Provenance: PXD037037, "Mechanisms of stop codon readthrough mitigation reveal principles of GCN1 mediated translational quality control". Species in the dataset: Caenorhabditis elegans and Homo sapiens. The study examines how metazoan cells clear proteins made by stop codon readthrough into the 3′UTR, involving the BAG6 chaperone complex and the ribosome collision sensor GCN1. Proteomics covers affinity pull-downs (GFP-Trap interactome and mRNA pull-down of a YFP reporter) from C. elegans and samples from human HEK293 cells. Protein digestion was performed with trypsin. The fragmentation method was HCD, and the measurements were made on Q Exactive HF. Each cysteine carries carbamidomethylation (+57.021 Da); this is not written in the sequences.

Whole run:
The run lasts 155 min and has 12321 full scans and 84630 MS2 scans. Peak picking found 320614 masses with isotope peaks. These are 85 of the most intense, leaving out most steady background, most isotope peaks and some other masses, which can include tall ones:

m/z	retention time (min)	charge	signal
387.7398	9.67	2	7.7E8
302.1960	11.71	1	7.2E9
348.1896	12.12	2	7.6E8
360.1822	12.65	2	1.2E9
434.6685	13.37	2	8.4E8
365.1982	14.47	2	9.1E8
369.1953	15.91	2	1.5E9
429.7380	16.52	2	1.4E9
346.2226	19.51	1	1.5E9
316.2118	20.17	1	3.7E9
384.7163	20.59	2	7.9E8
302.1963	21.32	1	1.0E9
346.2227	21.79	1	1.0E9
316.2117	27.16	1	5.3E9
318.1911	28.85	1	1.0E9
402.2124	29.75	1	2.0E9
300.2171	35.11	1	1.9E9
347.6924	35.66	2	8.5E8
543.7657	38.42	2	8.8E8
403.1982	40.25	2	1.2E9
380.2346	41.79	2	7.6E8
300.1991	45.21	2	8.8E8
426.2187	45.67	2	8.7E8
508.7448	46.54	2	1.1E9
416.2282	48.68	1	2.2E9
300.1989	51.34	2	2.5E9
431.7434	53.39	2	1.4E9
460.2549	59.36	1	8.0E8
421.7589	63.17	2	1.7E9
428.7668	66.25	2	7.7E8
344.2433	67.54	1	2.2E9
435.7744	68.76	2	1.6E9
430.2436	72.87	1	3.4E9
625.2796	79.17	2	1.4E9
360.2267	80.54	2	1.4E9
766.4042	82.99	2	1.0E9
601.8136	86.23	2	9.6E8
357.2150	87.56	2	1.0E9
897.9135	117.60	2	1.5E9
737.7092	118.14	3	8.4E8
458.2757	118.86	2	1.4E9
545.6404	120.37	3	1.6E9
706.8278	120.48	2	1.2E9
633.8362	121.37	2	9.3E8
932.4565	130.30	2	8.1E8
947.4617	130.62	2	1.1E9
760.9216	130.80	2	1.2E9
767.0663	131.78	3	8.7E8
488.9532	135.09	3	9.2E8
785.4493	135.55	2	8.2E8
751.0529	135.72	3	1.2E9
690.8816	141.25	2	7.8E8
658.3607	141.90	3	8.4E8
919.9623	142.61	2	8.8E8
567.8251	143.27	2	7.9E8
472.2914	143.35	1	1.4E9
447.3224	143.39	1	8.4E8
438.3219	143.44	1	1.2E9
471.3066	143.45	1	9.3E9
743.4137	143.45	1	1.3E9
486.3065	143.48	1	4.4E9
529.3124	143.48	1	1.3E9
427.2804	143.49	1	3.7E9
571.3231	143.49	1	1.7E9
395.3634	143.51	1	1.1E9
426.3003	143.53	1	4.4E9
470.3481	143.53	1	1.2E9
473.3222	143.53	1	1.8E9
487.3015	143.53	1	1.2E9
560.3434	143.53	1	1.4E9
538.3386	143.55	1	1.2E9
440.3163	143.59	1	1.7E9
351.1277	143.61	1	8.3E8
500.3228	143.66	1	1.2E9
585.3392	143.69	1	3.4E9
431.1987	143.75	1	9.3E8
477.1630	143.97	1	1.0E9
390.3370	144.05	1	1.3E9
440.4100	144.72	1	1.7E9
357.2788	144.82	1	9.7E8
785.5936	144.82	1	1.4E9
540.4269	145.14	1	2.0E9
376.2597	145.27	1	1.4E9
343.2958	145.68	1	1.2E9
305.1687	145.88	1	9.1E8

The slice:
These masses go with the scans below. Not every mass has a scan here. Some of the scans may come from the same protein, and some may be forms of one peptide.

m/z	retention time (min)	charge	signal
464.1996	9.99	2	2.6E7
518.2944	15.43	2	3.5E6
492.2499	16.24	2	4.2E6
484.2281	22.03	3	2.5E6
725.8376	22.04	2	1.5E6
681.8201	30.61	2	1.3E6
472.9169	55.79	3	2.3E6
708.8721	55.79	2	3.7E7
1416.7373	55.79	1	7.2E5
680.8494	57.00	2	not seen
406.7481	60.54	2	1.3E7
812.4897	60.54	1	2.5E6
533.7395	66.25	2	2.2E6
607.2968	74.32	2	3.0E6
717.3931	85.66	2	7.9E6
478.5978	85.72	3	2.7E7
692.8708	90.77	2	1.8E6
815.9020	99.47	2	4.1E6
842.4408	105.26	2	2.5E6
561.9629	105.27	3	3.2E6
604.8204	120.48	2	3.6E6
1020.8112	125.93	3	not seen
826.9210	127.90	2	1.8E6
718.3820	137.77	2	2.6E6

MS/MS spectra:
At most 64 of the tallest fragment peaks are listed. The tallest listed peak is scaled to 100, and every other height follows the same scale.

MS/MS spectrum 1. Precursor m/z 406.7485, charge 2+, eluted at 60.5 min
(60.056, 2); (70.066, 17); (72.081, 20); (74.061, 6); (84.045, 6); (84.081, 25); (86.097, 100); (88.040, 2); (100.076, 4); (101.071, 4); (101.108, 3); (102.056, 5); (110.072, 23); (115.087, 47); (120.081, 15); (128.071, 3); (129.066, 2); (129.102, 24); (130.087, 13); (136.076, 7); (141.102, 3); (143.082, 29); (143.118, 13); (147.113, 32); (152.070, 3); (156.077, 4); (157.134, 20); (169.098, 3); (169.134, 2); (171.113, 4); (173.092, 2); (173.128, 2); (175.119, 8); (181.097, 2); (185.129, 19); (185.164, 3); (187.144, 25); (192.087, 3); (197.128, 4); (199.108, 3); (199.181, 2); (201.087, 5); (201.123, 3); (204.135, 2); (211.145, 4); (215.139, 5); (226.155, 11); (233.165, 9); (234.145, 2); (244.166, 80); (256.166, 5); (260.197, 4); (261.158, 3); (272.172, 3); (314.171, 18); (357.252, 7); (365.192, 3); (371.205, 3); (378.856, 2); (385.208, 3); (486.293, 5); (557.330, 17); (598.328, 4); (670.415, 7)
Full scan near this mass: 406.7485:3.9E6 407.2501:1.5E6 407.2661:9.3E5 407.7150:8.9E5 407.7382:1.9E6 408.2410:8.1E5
Peptide call: AALAEIPK
Assignment confidence: firm
Labelled peaks:
y1: 147.113
y2: 244.166
y3: 357.252
y4: 486.293
y5: 557.330
y6: 670.415
b2: 143.082
b3: 256.166
y1-H2O: 129.102
y1-NH3: 130.087
y2-H2O: 226.155
a2: 115.087
int AL-CO: 157.134
int AE-CO: 173.092
int AL: 185.129
int AE: 201.087
int IP: 211.145
int LAE: 314.171
int ALAE: 385.208
immonium P: 70.066
immonium E-H2O: 84.045
immonium K-NH3: 84.081
immonium L/I: 86.097
immonium K: 101.108
immonium E: 102.056

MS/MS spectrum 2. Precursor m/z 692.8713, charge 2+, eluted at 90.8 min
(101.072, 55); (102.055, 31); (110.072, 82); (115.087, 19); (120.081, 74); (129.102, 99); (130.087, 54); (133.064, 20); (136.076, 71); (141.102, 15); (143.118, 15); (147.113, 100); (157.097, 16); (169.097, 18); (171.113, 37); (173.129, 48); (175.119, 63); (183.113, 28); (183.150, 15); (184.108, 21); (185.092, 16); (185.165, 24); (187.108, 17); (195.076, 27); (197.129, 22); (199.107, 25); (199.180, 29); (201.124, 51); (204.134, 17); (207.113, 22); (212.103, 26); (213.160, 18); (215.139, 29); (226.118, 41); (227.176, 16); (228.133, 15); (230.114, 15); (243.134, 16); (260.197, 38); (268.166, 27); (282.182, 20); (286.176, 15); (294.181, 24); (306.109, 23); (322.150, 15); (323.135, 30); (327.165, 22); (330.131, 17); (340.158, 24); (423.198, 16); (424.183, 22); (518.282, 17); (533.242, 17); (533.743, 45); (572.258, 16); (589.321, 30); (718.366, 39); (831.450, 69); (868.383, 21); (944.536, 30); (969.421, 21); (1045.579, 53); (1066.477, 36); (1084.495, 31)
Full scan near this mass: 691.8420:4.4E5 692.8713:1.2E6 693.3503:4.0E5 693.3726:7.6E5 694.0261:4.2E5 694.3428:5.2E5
Peptide call: NPQTIIEAEEIK
Assignment confidence: firm
Labelled peaks:
y1: 147.113
y2: 260.197
y4: 518.282
y5: 589.321
y6: 718.366
y7: 831.450
y8: 944.536
y9: 1045.579
b2: 212.103
b3: 340.158
y1-H2O: 129.102
y1-NH3: 130.087
b2-NH3: 195.076
b3-H2O: 322.150
b3-NH3: 323.135
b4-H2O: 423.198
b4-NH3: 424.183
a2: 184.108
int PQT: 327.165
int EAE: 330.131
immonium Q: 101.072
immonium E: 102.055

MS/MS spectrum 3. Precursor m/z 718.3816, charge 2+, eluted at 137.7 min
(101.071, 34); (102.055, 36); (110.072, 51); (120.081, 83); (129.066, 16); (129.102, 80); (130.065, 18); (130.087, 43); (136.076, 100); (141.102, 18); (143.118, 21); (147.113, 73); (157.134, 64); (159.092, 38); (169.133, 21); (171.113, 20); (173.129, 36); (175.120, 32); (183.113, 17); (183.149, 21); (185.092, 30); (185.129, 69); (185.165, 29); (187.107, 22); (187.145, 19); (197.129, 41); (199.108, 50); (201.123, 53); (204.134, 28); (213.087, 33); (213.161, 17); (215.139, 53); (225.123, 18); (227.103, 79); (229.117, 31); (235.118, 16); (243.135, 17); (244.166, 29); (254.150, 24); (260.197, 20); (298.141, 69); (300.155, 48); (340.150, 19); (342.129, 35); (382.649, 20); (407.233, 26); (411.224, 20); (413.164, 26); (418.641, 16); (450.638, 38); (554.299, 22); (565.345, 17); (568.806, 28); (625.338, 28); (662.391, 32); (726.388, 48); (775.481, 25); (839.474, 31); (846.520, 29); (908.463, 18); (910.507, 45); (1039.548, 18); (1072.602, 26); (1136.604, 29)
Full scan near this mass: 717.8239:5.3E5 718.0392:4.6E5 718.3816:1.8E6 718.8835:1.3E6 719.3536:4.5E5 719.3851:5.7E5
Peptide call: LADPEALTAFM(+15.99)LK
Assignment confidence: firm
Labelled peaks:
y1: 147.113
y2: 260.197
y3: 407.233
y4: 554.299
y5: 625.338
y6: 726.388
y7: 839.474
y8: 910.507
y9: 1039.548
y10: 1136.604
y10^2: 568.806
b2: 185.129
b3: 300.155
y1-H2O: 129.102
y1-NH3: 130.087
y6-CH4SO: 662.391
y10-CH4SO: 1072.602
a2: 157.134
int PEA: 298.141
int DPE: 342.129
int PEAL: 411.224
int ADPE: 413.164
immonium E: 102.055
immonium F: 120.081

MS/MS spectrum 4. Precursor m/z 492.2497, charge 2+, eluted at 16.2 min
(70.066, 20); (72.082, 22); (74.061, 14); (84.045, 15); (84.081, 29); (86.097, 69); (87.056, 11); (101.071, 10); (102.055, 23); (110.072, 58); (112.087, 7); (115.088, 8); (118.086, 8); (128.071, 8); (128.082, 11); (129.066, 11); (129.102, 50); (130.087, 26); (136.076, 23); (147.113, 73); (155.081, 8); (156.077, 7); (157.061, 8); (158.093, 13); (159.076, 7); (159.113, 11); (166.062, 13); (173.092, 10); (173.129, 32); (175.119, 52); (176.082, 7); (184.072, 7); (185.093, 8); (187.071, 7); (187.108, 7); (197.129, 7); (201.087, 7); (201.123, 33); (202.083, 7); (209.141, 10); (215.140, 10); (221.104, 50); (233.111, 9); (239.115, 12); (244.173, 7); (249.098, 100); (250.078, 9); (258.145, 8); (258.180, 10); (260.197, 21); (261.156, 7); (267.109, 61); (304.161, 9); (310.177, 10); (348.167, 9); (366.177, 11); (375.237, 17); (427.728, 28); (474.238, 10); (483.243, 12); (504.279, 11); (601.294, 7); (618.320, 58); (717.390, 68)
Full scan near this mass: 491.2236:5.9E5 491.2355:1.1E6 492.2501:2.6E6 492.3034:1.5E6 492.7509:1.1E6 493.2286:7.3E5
Peptide call: EHVNESIR
Assignment confidence: firm
Labelled peaks:
y1: 175.119
y3: 375.237
y4: 504.279
y5: 618.320
y6: 717.390
y7^2: 427.728
b2: 267.109
b3: 366.177
y1-NH3: 158.093
y5-NH3: 601.294
b2-H2O: 249.098
b3-H2O: 348.167
a1: 102.055
a2: 239.115
prec-H2O^2: 483.243
int SI-CO: 173.129
int SI: 201.123
immonium V: 72.082
immonium E-H2O: 84.045
immonium L/I: 86.097
immonium N: 87.056
immonium H: 110.072
immonium R-NH3: 112.087

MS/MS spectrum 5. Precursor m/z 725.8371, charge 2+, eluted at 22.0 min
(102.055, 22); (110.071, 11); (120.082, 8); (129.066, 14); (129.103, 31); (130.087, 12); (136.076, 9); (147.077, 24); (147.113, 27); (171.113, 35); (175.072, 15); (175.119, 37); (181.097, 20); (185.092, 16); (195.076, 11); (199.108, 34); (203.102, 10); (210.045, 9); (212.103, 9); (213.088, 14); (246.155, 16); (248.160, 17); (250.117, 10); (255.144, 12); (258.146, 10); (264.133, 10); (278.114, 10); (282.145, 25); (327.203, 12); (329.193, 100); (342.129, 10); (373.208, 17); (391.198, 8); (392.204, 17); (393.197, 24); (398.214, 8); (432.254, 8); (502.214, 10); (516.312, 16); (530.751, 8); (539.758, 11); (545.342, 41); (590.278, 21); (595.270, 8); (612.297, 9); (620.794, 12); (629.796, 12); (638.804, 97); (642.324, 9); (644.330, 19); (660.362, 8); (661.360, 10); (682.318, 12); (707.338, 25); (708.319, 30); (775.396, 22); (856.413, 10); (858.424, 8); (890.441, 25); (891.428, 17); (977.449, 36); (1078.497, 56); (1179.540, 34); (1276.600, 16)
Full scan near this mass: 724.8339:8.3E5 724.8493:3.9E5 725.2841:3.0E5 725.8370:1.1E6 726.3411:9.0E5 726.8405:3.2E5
Peptide call: SSPTTSDDDIREK
Assignment confidence: firm
Labelled peaks:
y1: 147.113
y3: 432.254
y4: 545.342
y5: 660.362
y6: 775.396
y8: 977.449
y9: 1078.497
y9^2: 539.758
y10: 1179.540
y10^2: 590.278
y11: 1276.600
y11^2: 638.804
y12^2: 682.318
b2: 175.072
y1-H2O: 129.103
y1-NH3: 130.087
y2-H2O: 258.146
y9-H2O^2: 530.751
y11-H2O^2: 629.796
a2: 147.077
int PTTSD: 502.214
immonium E: 102.055

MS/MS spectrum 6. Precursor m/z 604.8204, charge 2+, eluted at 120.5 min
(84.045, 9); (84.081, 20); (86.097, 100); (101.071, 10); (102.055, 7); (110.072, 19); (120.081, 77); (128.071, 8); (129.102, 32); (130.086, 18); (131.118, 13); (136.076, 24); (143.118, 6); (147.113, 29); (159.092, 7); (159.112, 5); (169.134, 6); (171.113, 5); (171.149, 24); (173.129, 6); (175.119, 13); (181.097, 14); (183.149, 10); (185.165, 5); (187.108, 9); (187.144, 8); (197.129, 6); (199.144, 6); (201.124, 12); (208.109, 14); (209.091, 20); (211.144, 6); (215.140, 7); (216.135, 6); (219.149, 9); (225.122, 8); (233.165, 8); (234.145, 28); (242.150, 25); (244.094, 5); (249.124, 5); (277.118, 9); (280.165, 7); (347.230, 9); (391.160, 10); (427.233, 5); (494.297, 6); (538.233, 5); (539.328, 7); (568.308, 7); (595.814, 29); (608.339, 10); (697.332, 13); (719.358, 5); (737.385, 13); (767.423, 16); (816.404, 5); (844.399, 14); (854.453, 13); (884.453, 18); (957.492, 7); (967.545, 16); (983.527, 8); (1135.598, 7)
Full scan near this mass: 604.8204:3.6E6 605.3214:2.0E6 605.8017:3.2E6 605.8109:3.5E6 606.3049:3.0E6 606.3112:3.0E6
Peptide call: QPVFENFLSK
Assignment confidence: firm
Labelled peaks:
y1: 147.113
y2: 234.145
y3: 347.230
y4: 494.297
y5: 608.339
y6: 737.385
y7: 884.453
y8: 983.527
y1-H2O: 129.102
y1-NH3: 130.086
y2-H2O: 216.135
b2-H2O: 208.109
b2-NH3: 209.091
b6-H2O: 697.332
b7-H2O: 844.399
b8-H2O: 957.492
a1: 101.071
prec-H2O^2: 595.814
int PV-CO: 169.134
int LS-CO: 173.129
int PV: 197.129
int LS: 201.124
int EN: 244.094
int FE-CO: 249.124
int FE: 277.118
int FEN: 391.160
int FENF: 538.233
immonium E-H2O: 84.045
immonium K-NH3: 84.081
immonium L/I: 86.097
immonium E: 102.055
immonium F: 120.081

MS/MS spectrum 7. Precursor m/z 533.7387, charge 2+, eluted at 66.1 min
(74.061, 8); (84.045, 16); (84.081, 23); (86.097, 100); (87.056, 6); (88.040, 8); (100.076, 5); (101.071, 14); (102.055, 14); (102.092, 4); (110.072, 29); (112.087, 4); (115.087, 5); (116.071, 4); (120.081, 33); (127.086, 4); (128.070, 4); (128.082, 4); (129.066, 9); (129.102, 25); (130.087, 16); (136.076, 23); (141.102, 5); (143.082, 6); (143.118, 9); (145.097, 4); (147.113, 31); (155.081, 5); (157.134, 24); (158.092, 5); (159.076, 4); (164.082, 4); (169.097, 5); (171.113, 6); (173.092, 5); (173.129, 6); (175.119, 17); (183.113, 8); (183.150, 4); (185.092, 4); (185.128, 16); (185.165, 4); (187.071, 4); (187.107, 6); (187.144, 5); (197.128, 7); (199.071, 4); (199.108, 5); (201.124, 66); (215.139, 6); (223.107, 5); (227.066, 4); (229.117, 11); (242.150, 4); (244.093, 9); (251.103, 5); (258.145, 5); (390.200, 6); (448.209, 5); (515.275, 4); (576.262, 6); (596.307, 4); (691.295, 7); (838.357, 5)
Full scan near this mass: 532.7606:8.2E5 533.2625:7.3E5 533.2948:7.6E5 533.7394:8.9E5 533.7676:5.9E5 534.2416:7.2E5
Peptide call: DLFDADNEK
Assignment confidence: firm
Labelled peaks:
y1: 147.113
y3: 390.200
y5: 576.262
y6: 691.295
y7: 838.357
b2: 229.117
y1-H2O: 129.102
y1-NH3: 130.087
y2-H2O: 258.145
a1: 88.040
a2: 201.124
int DA-CO: 159.076
int DA: 187.071
int NE: 244.093
immonium E-H2O: 84.045
immonium K-NH3: 84.081
immonium L/I: 86.097
immonium N: 87.056
immonium E: 102.055
immonium F: 120.081

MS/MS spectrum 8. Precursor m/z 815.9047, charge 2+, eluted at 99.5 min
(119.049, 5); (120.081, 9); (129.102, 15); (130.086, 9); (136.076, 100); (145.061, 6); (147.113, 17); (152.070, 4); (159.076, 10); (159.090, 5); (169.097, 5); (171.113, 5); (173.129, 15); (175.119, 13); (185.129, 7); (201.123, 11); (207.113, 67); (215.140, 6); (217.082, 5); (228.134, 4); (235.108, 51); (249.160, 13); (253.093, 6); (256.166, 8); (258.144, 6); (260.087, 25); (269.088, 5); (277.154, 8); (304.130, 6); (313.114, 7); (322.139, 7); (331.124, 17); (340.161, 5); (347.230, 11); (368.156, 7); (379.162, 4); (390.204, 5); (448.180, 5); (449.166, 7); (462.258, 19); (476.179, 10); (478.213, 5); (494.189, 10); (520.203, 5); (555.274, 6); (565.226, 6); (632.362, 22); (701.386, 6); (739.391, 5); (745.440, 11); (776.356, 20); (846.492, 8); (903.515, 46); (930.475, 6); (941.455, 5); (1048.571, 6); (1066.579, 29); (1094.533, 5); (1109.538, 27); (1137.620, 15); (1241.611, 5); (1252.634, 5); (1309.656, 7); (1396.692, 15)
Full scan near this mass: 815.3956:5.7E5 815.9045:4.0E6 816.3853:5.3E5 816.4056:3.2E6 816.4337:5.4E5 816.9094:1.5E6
Peptide call: YASGDAYGTLGIDTVK
Assignment confidence: firm
Labelled peaks:
y1: 147.113
y3: 347.230
y4: 462.258
y6: 632.362
y7: 745.440
y8: 846.492
y9: 903.515
y10: 1066.579
y11: 1137.620
y12: 1252.634
y13: 1309.656
y14: 1396.692
b2: 235.108
b3: 322.139
b4: 379.162
b5: 494.189
b6: 565.226
y1-H2O: 129.102
y1-NH3: 130.086
y10-H2O: 1048.571
b3-H2O: 304.130
b5-H2O: 476.179
a2: 207.113
int SG: 145.061
int AS: 159.076
int LG: 171.113
int TV-CO: 173.129
int TV: 201.123
int TL: 215.140
int DT: 217.082
int SGD: 260.087
int ASGD: 331.124
immonium Y: 136.076

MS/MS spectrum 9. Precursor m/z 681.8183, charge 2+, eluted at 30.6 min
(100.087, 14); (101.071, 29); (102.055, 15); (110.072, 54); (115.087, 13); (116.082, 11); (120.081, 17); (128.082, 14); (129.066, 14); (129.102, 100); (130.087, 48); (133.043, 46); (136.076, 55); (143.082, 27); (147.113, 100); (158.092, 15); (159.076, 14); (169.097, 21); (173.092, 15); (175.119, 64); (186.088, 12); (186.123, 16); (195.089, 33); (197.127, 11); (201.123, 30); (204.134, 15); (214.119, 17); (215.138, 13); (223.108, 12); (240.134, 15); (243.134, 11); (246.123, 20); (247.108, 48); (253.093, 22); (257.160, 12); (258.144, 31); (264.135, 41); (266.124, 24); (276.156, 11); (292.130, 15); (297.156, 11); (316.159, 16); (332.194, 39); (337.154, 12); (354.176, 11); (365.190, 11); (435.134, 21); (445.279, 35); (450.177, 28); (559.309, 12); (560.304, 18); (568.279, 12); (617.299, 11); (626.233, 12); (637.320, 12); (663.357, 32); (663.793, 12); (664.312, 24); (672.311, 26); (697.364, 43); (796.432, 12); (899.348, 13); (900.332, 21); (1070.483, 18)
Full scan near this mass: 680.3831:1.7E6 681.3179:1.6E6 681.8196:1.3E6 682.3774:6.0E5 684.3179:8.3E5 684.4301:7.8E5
Peptide call: QYCNVHDIGQK via the M+1 peak
Assignment confidence: firm
Labelled peaks:
y1: 147.113
y3: 332.194
y4: 445.279
y5: 560.304
y6: 697.364
y7: 796.432
b2: 292.130
y1-H2O: 129.102
y1-NH3: 130.087
y2-H2O: 257.160
y2-NH3: 258.144
b3-NH3: 435.134
b7-H2O: 899.348
b7-NH3: 900.332
b7-H2O^2: 450.177
a1: 101.071
a2: 264.135
prec-H2O^2: 672.311
int GQ-CO: 158.092
int GQ: 186.088
int NV-CO: 186.123
int NV: 214.119
int HD: 253.093
immonium H: 110.072
immonium C(cam): 133.043
immonium Y: 136.076

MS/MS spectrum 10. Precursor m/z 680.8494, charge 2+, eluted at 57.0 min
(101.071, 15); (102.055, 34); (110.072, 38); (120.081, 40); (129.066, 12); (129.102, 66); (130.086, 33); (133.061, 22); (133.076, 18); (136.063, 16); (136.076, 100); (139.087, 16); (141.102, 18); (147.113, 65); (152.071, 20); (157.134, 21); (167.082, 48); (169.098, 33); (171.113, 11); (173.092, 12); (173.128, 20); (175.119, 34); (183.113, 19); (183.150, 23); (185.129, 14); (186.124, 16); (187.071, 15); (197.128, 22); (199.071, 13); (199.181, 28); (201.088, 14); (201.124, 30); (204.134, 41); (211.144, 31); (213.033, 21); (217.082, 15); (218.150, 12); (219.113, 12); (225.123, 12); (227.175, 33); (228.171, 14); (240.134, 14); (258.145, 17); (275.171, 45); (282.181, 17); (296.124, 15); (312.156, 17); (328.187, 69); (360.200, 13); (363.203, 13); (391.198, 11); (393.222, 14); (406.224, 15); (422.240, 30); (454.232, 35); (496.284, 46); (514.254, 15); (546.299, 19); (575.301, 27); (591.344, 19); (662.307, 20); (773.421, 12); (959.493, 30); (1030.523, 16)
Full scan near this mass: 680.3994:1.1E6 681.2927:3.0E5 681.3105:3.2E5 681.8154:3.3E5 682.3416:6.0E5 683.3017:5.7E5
Peptide call: ISEAGENLSVGQR via the M+1 peak
Assignment confidence: good
Labelled peaks:
y1: 175.119
y3: 360.200
y5: 546.299
y7: 773.421
y9: 959.493
y10: 1030.523
b2: 201.124
b2-H2O: 183.113
b3-H2O: 312.156
a2: 173.128
immonium Q: 101.071
immonium E: 102.055

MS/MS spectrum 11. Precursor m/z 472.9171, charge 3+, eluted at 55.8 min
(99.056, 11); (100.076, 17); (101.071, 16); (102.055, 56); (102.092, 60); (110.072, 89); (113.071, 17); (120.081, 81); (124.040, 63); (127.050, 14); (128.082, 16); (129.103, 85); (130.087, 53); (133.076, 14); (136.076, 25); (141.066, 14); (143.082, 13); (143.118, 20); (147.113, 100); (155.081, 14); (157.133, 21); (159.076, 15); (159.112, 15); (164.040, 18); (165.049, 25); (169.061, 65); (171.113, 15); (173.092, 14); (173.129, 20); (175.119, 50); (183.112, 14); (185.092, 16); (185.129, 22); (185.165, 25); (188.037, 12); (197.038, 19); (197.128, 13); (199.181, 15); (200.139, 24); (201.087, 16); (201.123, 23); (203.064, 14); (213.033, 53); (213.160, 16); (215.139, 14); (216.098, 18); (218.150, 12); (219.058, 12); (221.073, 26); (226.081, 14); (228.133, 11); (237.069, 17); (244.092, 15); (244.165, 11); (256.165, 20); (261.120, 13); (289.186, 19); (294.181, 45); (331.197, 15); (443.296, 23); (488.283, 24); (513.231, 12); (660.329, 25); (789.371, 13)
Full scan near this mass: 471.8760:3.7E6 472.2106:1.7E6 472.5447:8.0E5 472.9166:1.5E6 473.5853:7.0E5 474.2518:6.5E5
Peptide call: IAAVTTAEGDAQAAK
Assignment confidence: firm
Labelled peaks:
y1: 147.113
y2: 218.150
y3: 289.186
y5: 488.283
y7: 660.329
y8: 789.371
b2: 185.129
b3: 256.165
y1-H2O: 129.103
y1-NH3: 130.087
y2-H2O: 200.139
y2-NH3: 201.123
a2: 157.133
immonium Q: 101.071
immonium E: 102.055

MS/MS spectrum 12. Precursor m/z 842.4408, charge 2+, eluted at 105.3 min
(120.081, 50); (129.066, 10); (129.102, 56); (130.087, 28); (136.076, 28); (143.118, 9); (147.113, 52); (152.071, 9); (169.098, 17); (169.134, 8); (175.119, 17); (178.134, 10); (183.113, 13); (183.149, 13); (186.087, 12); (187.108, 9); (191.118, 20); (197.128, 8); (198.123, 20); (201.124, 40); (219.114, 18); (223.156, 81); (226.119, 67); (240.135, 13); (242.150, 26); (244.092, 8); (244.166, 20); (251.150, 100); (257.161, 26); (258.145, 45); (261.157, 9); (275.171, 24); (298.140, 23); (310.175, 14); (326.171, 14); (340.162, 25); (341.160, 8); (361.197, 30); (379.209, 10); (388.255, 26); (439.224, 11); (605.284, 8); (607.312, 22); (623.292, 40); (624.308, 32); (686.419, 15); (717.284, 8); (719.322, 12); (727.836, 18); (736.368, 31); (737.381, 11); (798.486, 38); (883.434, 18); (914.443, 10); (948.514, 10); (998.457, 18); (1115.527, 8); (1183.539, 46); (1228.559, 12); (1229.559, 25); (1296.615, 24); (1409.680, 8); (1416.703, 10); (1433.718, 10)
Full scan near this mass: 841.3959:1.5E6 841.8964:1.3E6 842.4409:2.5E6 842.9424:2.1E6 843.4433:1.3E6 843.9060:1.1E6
Peptide call: HLQEDLFDGQIIQK
Assignment confidence: firm
Labelled peaks:
y1: 147.113
y2: 275.171
y3: 388.255
y6: 686.419
y8: 948.514
y12: 1433.718
b2: 251.150
b3: 379.209
b6: 736.368
b7: 883.434
b8: 998.457
b10: 1183.539
b11: 1296.615
y1-H2O: 129.102
y1-NH3: 130.087
y2-H2O: 257.161
y2-NH3: 258.145
y12-NH3: 1416.703
b3-H2O: 361.197
a2: 223.156
int GQ: 186.087
int LQ: 242.150
int LF: 261.157
immonium F: 120.081

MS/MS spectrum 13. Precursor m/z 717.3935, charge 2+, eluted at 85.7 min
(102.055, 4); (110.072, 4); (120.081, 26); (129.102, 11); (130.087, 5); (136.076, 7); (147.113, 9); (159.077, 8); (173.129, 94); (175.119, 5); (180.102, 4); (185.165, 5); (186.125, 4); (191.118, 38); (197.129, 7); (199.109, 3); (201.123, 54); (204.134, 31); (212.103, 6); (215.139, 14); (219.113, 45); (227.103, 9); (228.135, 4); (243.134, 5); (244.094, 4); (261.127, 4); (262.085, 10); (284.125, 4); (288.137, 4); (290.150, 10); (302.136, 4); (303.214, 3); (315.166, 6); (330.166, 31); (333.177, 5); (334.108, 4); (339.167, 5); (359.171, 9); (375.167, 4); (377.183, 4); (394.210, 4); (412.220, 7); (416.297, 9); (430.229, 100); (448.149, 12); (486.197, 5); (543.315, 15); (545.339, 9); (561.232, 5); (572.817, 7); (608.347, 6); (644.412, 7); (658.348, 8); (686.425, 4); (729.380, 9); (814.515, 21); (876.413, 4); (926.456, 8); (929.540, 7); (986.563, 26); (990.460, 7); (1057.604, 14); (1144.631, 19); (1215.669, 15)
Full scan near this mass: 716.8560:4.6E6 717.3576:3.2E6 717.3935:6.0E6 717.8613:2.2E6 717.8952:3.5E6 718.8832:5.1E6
Peptide call: AFASAGDGLVELRK
Assignment confidence: firm
Labelled peaks:
y1: 147.113
y2: 303.214
y3: 416.297
y4: 545.339
y5: 644.412
y7: 814.515
y8: 929.540
y9: 986.563
y10: 1057.604
y11: 1144.631
y11^2: 572.817
y12: 1215.669
b2: 219.113
b3: 290.150
b4: 377.183
y1-H2O: 129.102
y1-NH3: 130.087
b4-H2O: 359.171
a2: 191.118
int AGD: 244.094
immonium E: 102.055
immonium F: 120.081

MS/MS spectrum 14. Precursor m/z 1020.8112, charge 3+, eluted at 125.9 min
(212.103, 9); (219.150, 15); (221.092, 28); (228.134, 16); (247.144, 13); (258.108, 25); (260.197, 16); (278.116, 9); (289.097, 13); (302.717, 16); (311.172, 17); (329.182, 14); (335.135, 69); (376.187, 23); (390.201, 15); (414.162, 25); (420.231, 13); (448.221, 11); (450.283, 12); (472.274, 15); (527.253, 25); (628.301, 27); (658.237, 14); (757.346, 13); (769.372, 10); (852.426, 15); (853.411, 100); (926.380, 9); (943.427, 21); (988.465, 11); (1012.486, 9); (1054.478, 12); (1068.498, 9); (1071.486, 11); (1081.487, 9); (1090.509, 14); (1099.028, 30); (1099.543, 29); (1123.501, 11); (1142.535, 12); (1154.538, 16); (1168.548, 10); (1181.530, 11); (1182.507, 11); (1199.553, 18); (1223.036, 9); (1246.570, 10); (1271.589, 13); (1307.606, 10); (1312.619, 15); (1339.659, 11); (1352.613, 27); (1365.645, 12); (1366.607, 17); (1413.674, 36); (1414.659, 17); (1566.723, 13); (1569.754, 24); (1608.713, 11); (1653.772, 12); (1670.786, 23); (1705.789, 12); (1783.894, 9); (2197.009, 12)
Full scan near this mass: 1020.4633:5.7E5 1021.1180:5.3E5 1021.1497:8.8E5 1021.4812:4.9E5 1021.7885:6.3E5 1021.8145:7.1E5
Peptide call: GYNIAGCQPSNDLTGVTLQQWETHNEK
Assignment confidence: firm
Labelled peaks:
y3: 390.201
y4: 527.253
y5: 628.301
y6: 757.346
y7: 943.427
y8: 1071.486
y9: 1199.553
y10: 1312.619
y11: 1413.674
y13: 1569.754
y14: 1670.786
y15: 1783.894
y19: 2197.009
y19^2: 1099.028
y22^2: 1271.589
b2: 221.092
b3: 335.135
b4: 448.221
y8-NH3: 1054.478
y9-H2O: 1181.530
y9-NH3: 1182.507
y14-NH3: 1653.772
y19-NH3^2: 1090.509
y20-NH3^2: 1154.538
int NI: 228.134
int YN: 278.116
int CQ: 289.097
int PSND: 414.162
Probably co-isolated: VFEVSLGDLNNSEADFRK, charge 2, m/z 1020.51; its peaks: b2 247.144, b3 376.187, y3 450.283, y7 852.426, y12 1365.645

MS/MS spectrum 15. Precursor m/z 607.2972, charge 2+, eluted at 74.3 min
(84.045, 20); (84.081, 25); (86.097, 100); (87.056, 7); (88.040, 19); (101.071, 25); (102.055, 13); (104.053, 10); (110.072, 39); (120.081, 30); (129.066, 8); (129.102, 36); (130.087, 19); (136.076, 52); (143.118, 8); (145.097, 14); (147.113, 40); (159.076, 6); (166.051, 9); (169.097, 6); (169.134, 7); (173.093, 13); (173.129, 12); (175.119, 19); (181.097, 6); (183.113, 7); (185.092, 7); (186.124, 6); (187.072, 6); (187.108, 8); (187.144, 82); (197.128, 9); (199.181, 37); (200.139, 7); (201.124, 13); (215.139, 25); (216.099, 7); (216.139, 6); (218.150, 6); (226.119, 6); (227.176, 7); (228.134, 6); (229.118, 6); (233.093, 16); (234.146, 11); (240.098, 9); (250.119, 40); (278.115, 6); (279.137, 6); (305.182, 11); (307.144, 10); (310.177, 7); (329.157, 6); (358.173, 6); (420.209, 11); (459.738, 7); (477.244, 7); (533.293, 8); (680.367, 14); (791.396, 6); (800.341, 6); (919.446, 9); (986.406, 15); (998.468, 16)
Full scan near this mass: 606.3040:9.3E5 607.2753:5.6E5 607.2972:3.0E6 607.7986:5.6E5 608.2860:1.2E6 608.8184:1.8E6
Peptide call: NYQQFIDASK
Assignment confidence: firm
Labelled peaks:
y1: 147.113
y2: 234.146
y3: 305.182
y4: 420.209
y5: 533.293
y6: 680.367
b2: 278.115
y1-H2O: 129.102
y1-NH3: 130.087
y7-NH3: 791.396
y8-NH3: 919.446
y8-H2O^2: 459.738
a1: 87.056
a2: 250.119
immonium Q-NH3: 84.045
immonium K-NH3: 84.081
immonium L/I: 86.097
immonium D: 88.040
immonium Q: 101.071
immonium F: 120.081
immonium Y: 136.076

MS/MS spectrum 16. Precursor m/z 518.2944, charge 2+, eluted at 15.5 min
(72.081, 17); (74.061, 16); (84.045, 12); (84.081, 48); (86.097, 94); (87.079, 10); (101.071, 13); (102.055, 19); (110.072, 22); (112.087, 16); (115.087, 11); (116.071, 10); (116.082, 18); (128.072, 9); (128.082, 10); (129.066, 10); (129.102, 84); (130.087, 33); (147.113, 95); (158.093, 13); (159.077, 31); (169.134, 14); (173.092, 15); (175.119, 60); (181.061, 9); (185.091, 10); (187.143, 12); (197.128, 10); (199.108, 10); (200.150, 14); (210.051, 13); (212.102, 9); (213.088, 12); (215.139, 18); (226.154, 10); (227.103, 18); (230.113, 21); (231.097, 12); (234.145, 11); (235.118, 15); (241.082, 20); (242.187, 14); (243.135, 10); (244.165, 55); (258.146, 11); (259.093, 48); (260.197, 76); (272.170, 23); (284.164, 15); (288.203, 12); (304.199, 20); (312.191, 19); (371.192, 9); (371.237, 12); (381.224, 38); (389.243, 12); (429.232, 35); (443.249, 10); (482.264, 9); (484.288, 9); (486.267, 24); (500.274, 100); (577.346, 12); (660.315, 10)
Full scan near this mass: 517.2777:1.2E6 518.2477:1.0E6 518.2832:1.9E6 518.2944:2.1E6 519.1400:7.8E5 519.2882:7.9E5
Peptide call: no confident match

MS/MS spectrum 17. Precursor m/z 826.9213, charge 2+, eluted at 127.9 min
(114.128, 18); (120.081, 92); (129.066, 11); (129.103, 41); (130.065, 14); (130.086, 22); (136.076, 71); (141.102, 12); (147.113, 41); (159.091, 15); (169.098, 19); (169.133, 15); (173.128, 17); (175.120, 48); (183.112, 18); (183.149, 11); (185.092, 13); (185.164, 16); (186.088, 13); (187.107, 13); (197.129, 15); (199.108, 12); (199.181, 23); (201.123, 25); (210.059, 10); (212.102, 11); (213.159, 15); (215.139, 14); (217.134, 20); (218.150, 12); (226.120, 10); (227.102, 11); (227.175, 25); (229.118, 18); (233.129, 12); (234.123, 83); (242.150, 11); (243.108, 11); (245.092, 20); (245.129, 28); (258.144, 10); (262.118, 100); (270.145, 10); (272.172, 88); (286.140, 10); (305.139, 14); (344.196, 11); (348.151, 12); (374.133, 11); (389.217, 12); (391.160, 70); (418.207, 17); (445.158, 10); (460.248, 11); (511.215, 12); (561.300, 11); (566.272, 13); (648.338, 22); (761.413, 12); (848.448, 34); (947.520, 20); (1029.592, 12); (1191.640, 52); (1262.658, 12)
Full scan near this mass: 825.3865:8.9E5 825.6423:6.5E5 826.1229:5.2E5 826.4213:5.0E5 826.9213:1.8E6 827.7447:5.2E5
Peptide call: NFEAPFVSLSTANQK
Assignment confidence: firm
Labelled peaks:
y1: 147.113
y3: 389.217
y4: 460.248
y5: 561.300
y6: 648.338
y7: 761.413
y8: 848.448
y9: 947.520
y11: 1191.640
y12: 1262.658
b2: 262.118
b3: 391.160
y1-H2O: 129.103
y1-NH3: 130.086
y2-NH3: 258.144
b2-NH3: 245.092
b3-NH3: 374.133
a2: 234.123
int AP-CO: 141.102
int AP: 169.098
int SL-CO: 173.128
int SL-H2O: 183.112
int AN: 186.088
int VS: 187.107
int SL: 201.123
int PF-CO: 217.134
int NQ: 243.108
int PF: 245.129
int PFV: 344.196
immonium F: 120.081

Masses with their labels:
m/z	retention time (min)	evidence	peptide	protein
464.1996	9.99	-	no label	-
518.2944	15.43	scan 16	no label	-
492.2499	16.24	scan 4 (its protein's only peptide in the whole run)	EHVNESIR	nprt-1 (rests on one peptide)
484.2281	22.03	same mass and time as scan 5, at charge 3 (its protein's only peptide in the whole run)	SSPTTSDDDIREK	lin-28 (rests on one peptide)
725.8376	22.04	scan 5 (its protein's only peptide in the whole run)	SSPTTSDDDIREK	lin-28 (rests on one peptide)
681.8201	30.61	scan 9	QYCNVHDIGQK via the M+1 peak	asp-13
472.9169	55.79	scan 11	IAAVTTAEGDAQAAK	phb-1
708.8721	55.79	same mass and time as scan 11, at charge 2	IAAVTTAEGDAQAAK	phb-1
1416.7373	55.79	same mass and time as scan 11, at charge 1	IAAVTTAEGDAQAAK	phb-1
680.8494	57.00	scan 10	ISEAGENLSVGQR via the M+1 peak	mrp-7
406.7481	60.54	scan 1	AALAEIPK	sec-24.1
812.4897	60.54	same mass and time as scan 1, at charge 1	AALAEIPK	sec-24.1
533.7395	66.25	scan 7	DLFDADNEK	dnj-11
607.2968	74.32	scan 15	NYQQFIDASK	exoc-8
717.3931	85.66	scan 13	AFASAGDGLVELRK	phb-1
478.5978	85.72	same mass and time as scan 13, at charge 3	AFASAGDGLVELRK	phb-1
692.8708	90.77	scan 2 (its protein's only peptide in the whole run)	NPQTIIEAEEIK	tps-1 (rests on one peptide)
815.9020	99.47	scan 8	YASGDAYGTLGIDTVK	asp-13
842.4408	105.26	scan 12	HLQEDLFDGQIIQK	pat-6
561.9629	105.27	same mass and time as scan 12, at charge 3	HLQEDLFDGQIIQK	pat-6
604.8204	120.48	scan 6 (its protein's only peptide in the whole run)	QPVFENFLSK	png-1 (rests on one peptide)
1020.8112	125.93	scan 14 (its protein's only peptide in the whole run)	GYNIAGCQPSNDLTGVTLQQWETHNEK	Abnormal cell migration protein 18-like fibronectin type I domain-containing protein (G4SF79) (rests on one peptide)
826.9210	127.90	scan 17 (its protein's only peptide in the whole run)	NFEAPFVSLSTANQK	snx-17 (rests on one peptide)
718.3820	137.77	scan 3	LADPEALTAFM(+15.99)LK	sec-24.1

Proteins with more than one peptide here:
- Scans 1 and 3: 2 peptides of Protein transport protein Sec24C (sec-24.1, Q19371). These scans cover residues 630-637 and 870-882 of its 1126 residues.
- Scans 8 and 9: 2 peptides of Peptidase A1 domain-containing protein (asp-13, Q22972). These scans cover residues 132-147 and 370-380 of its 389 residues.
- Scans 11 and 13: 2 peptides of Mitochondrial prohibitin complex protein 1 (phb-1, Q9BKU4). These scans cover residues 211-225 and 230-243 of its 275 residues.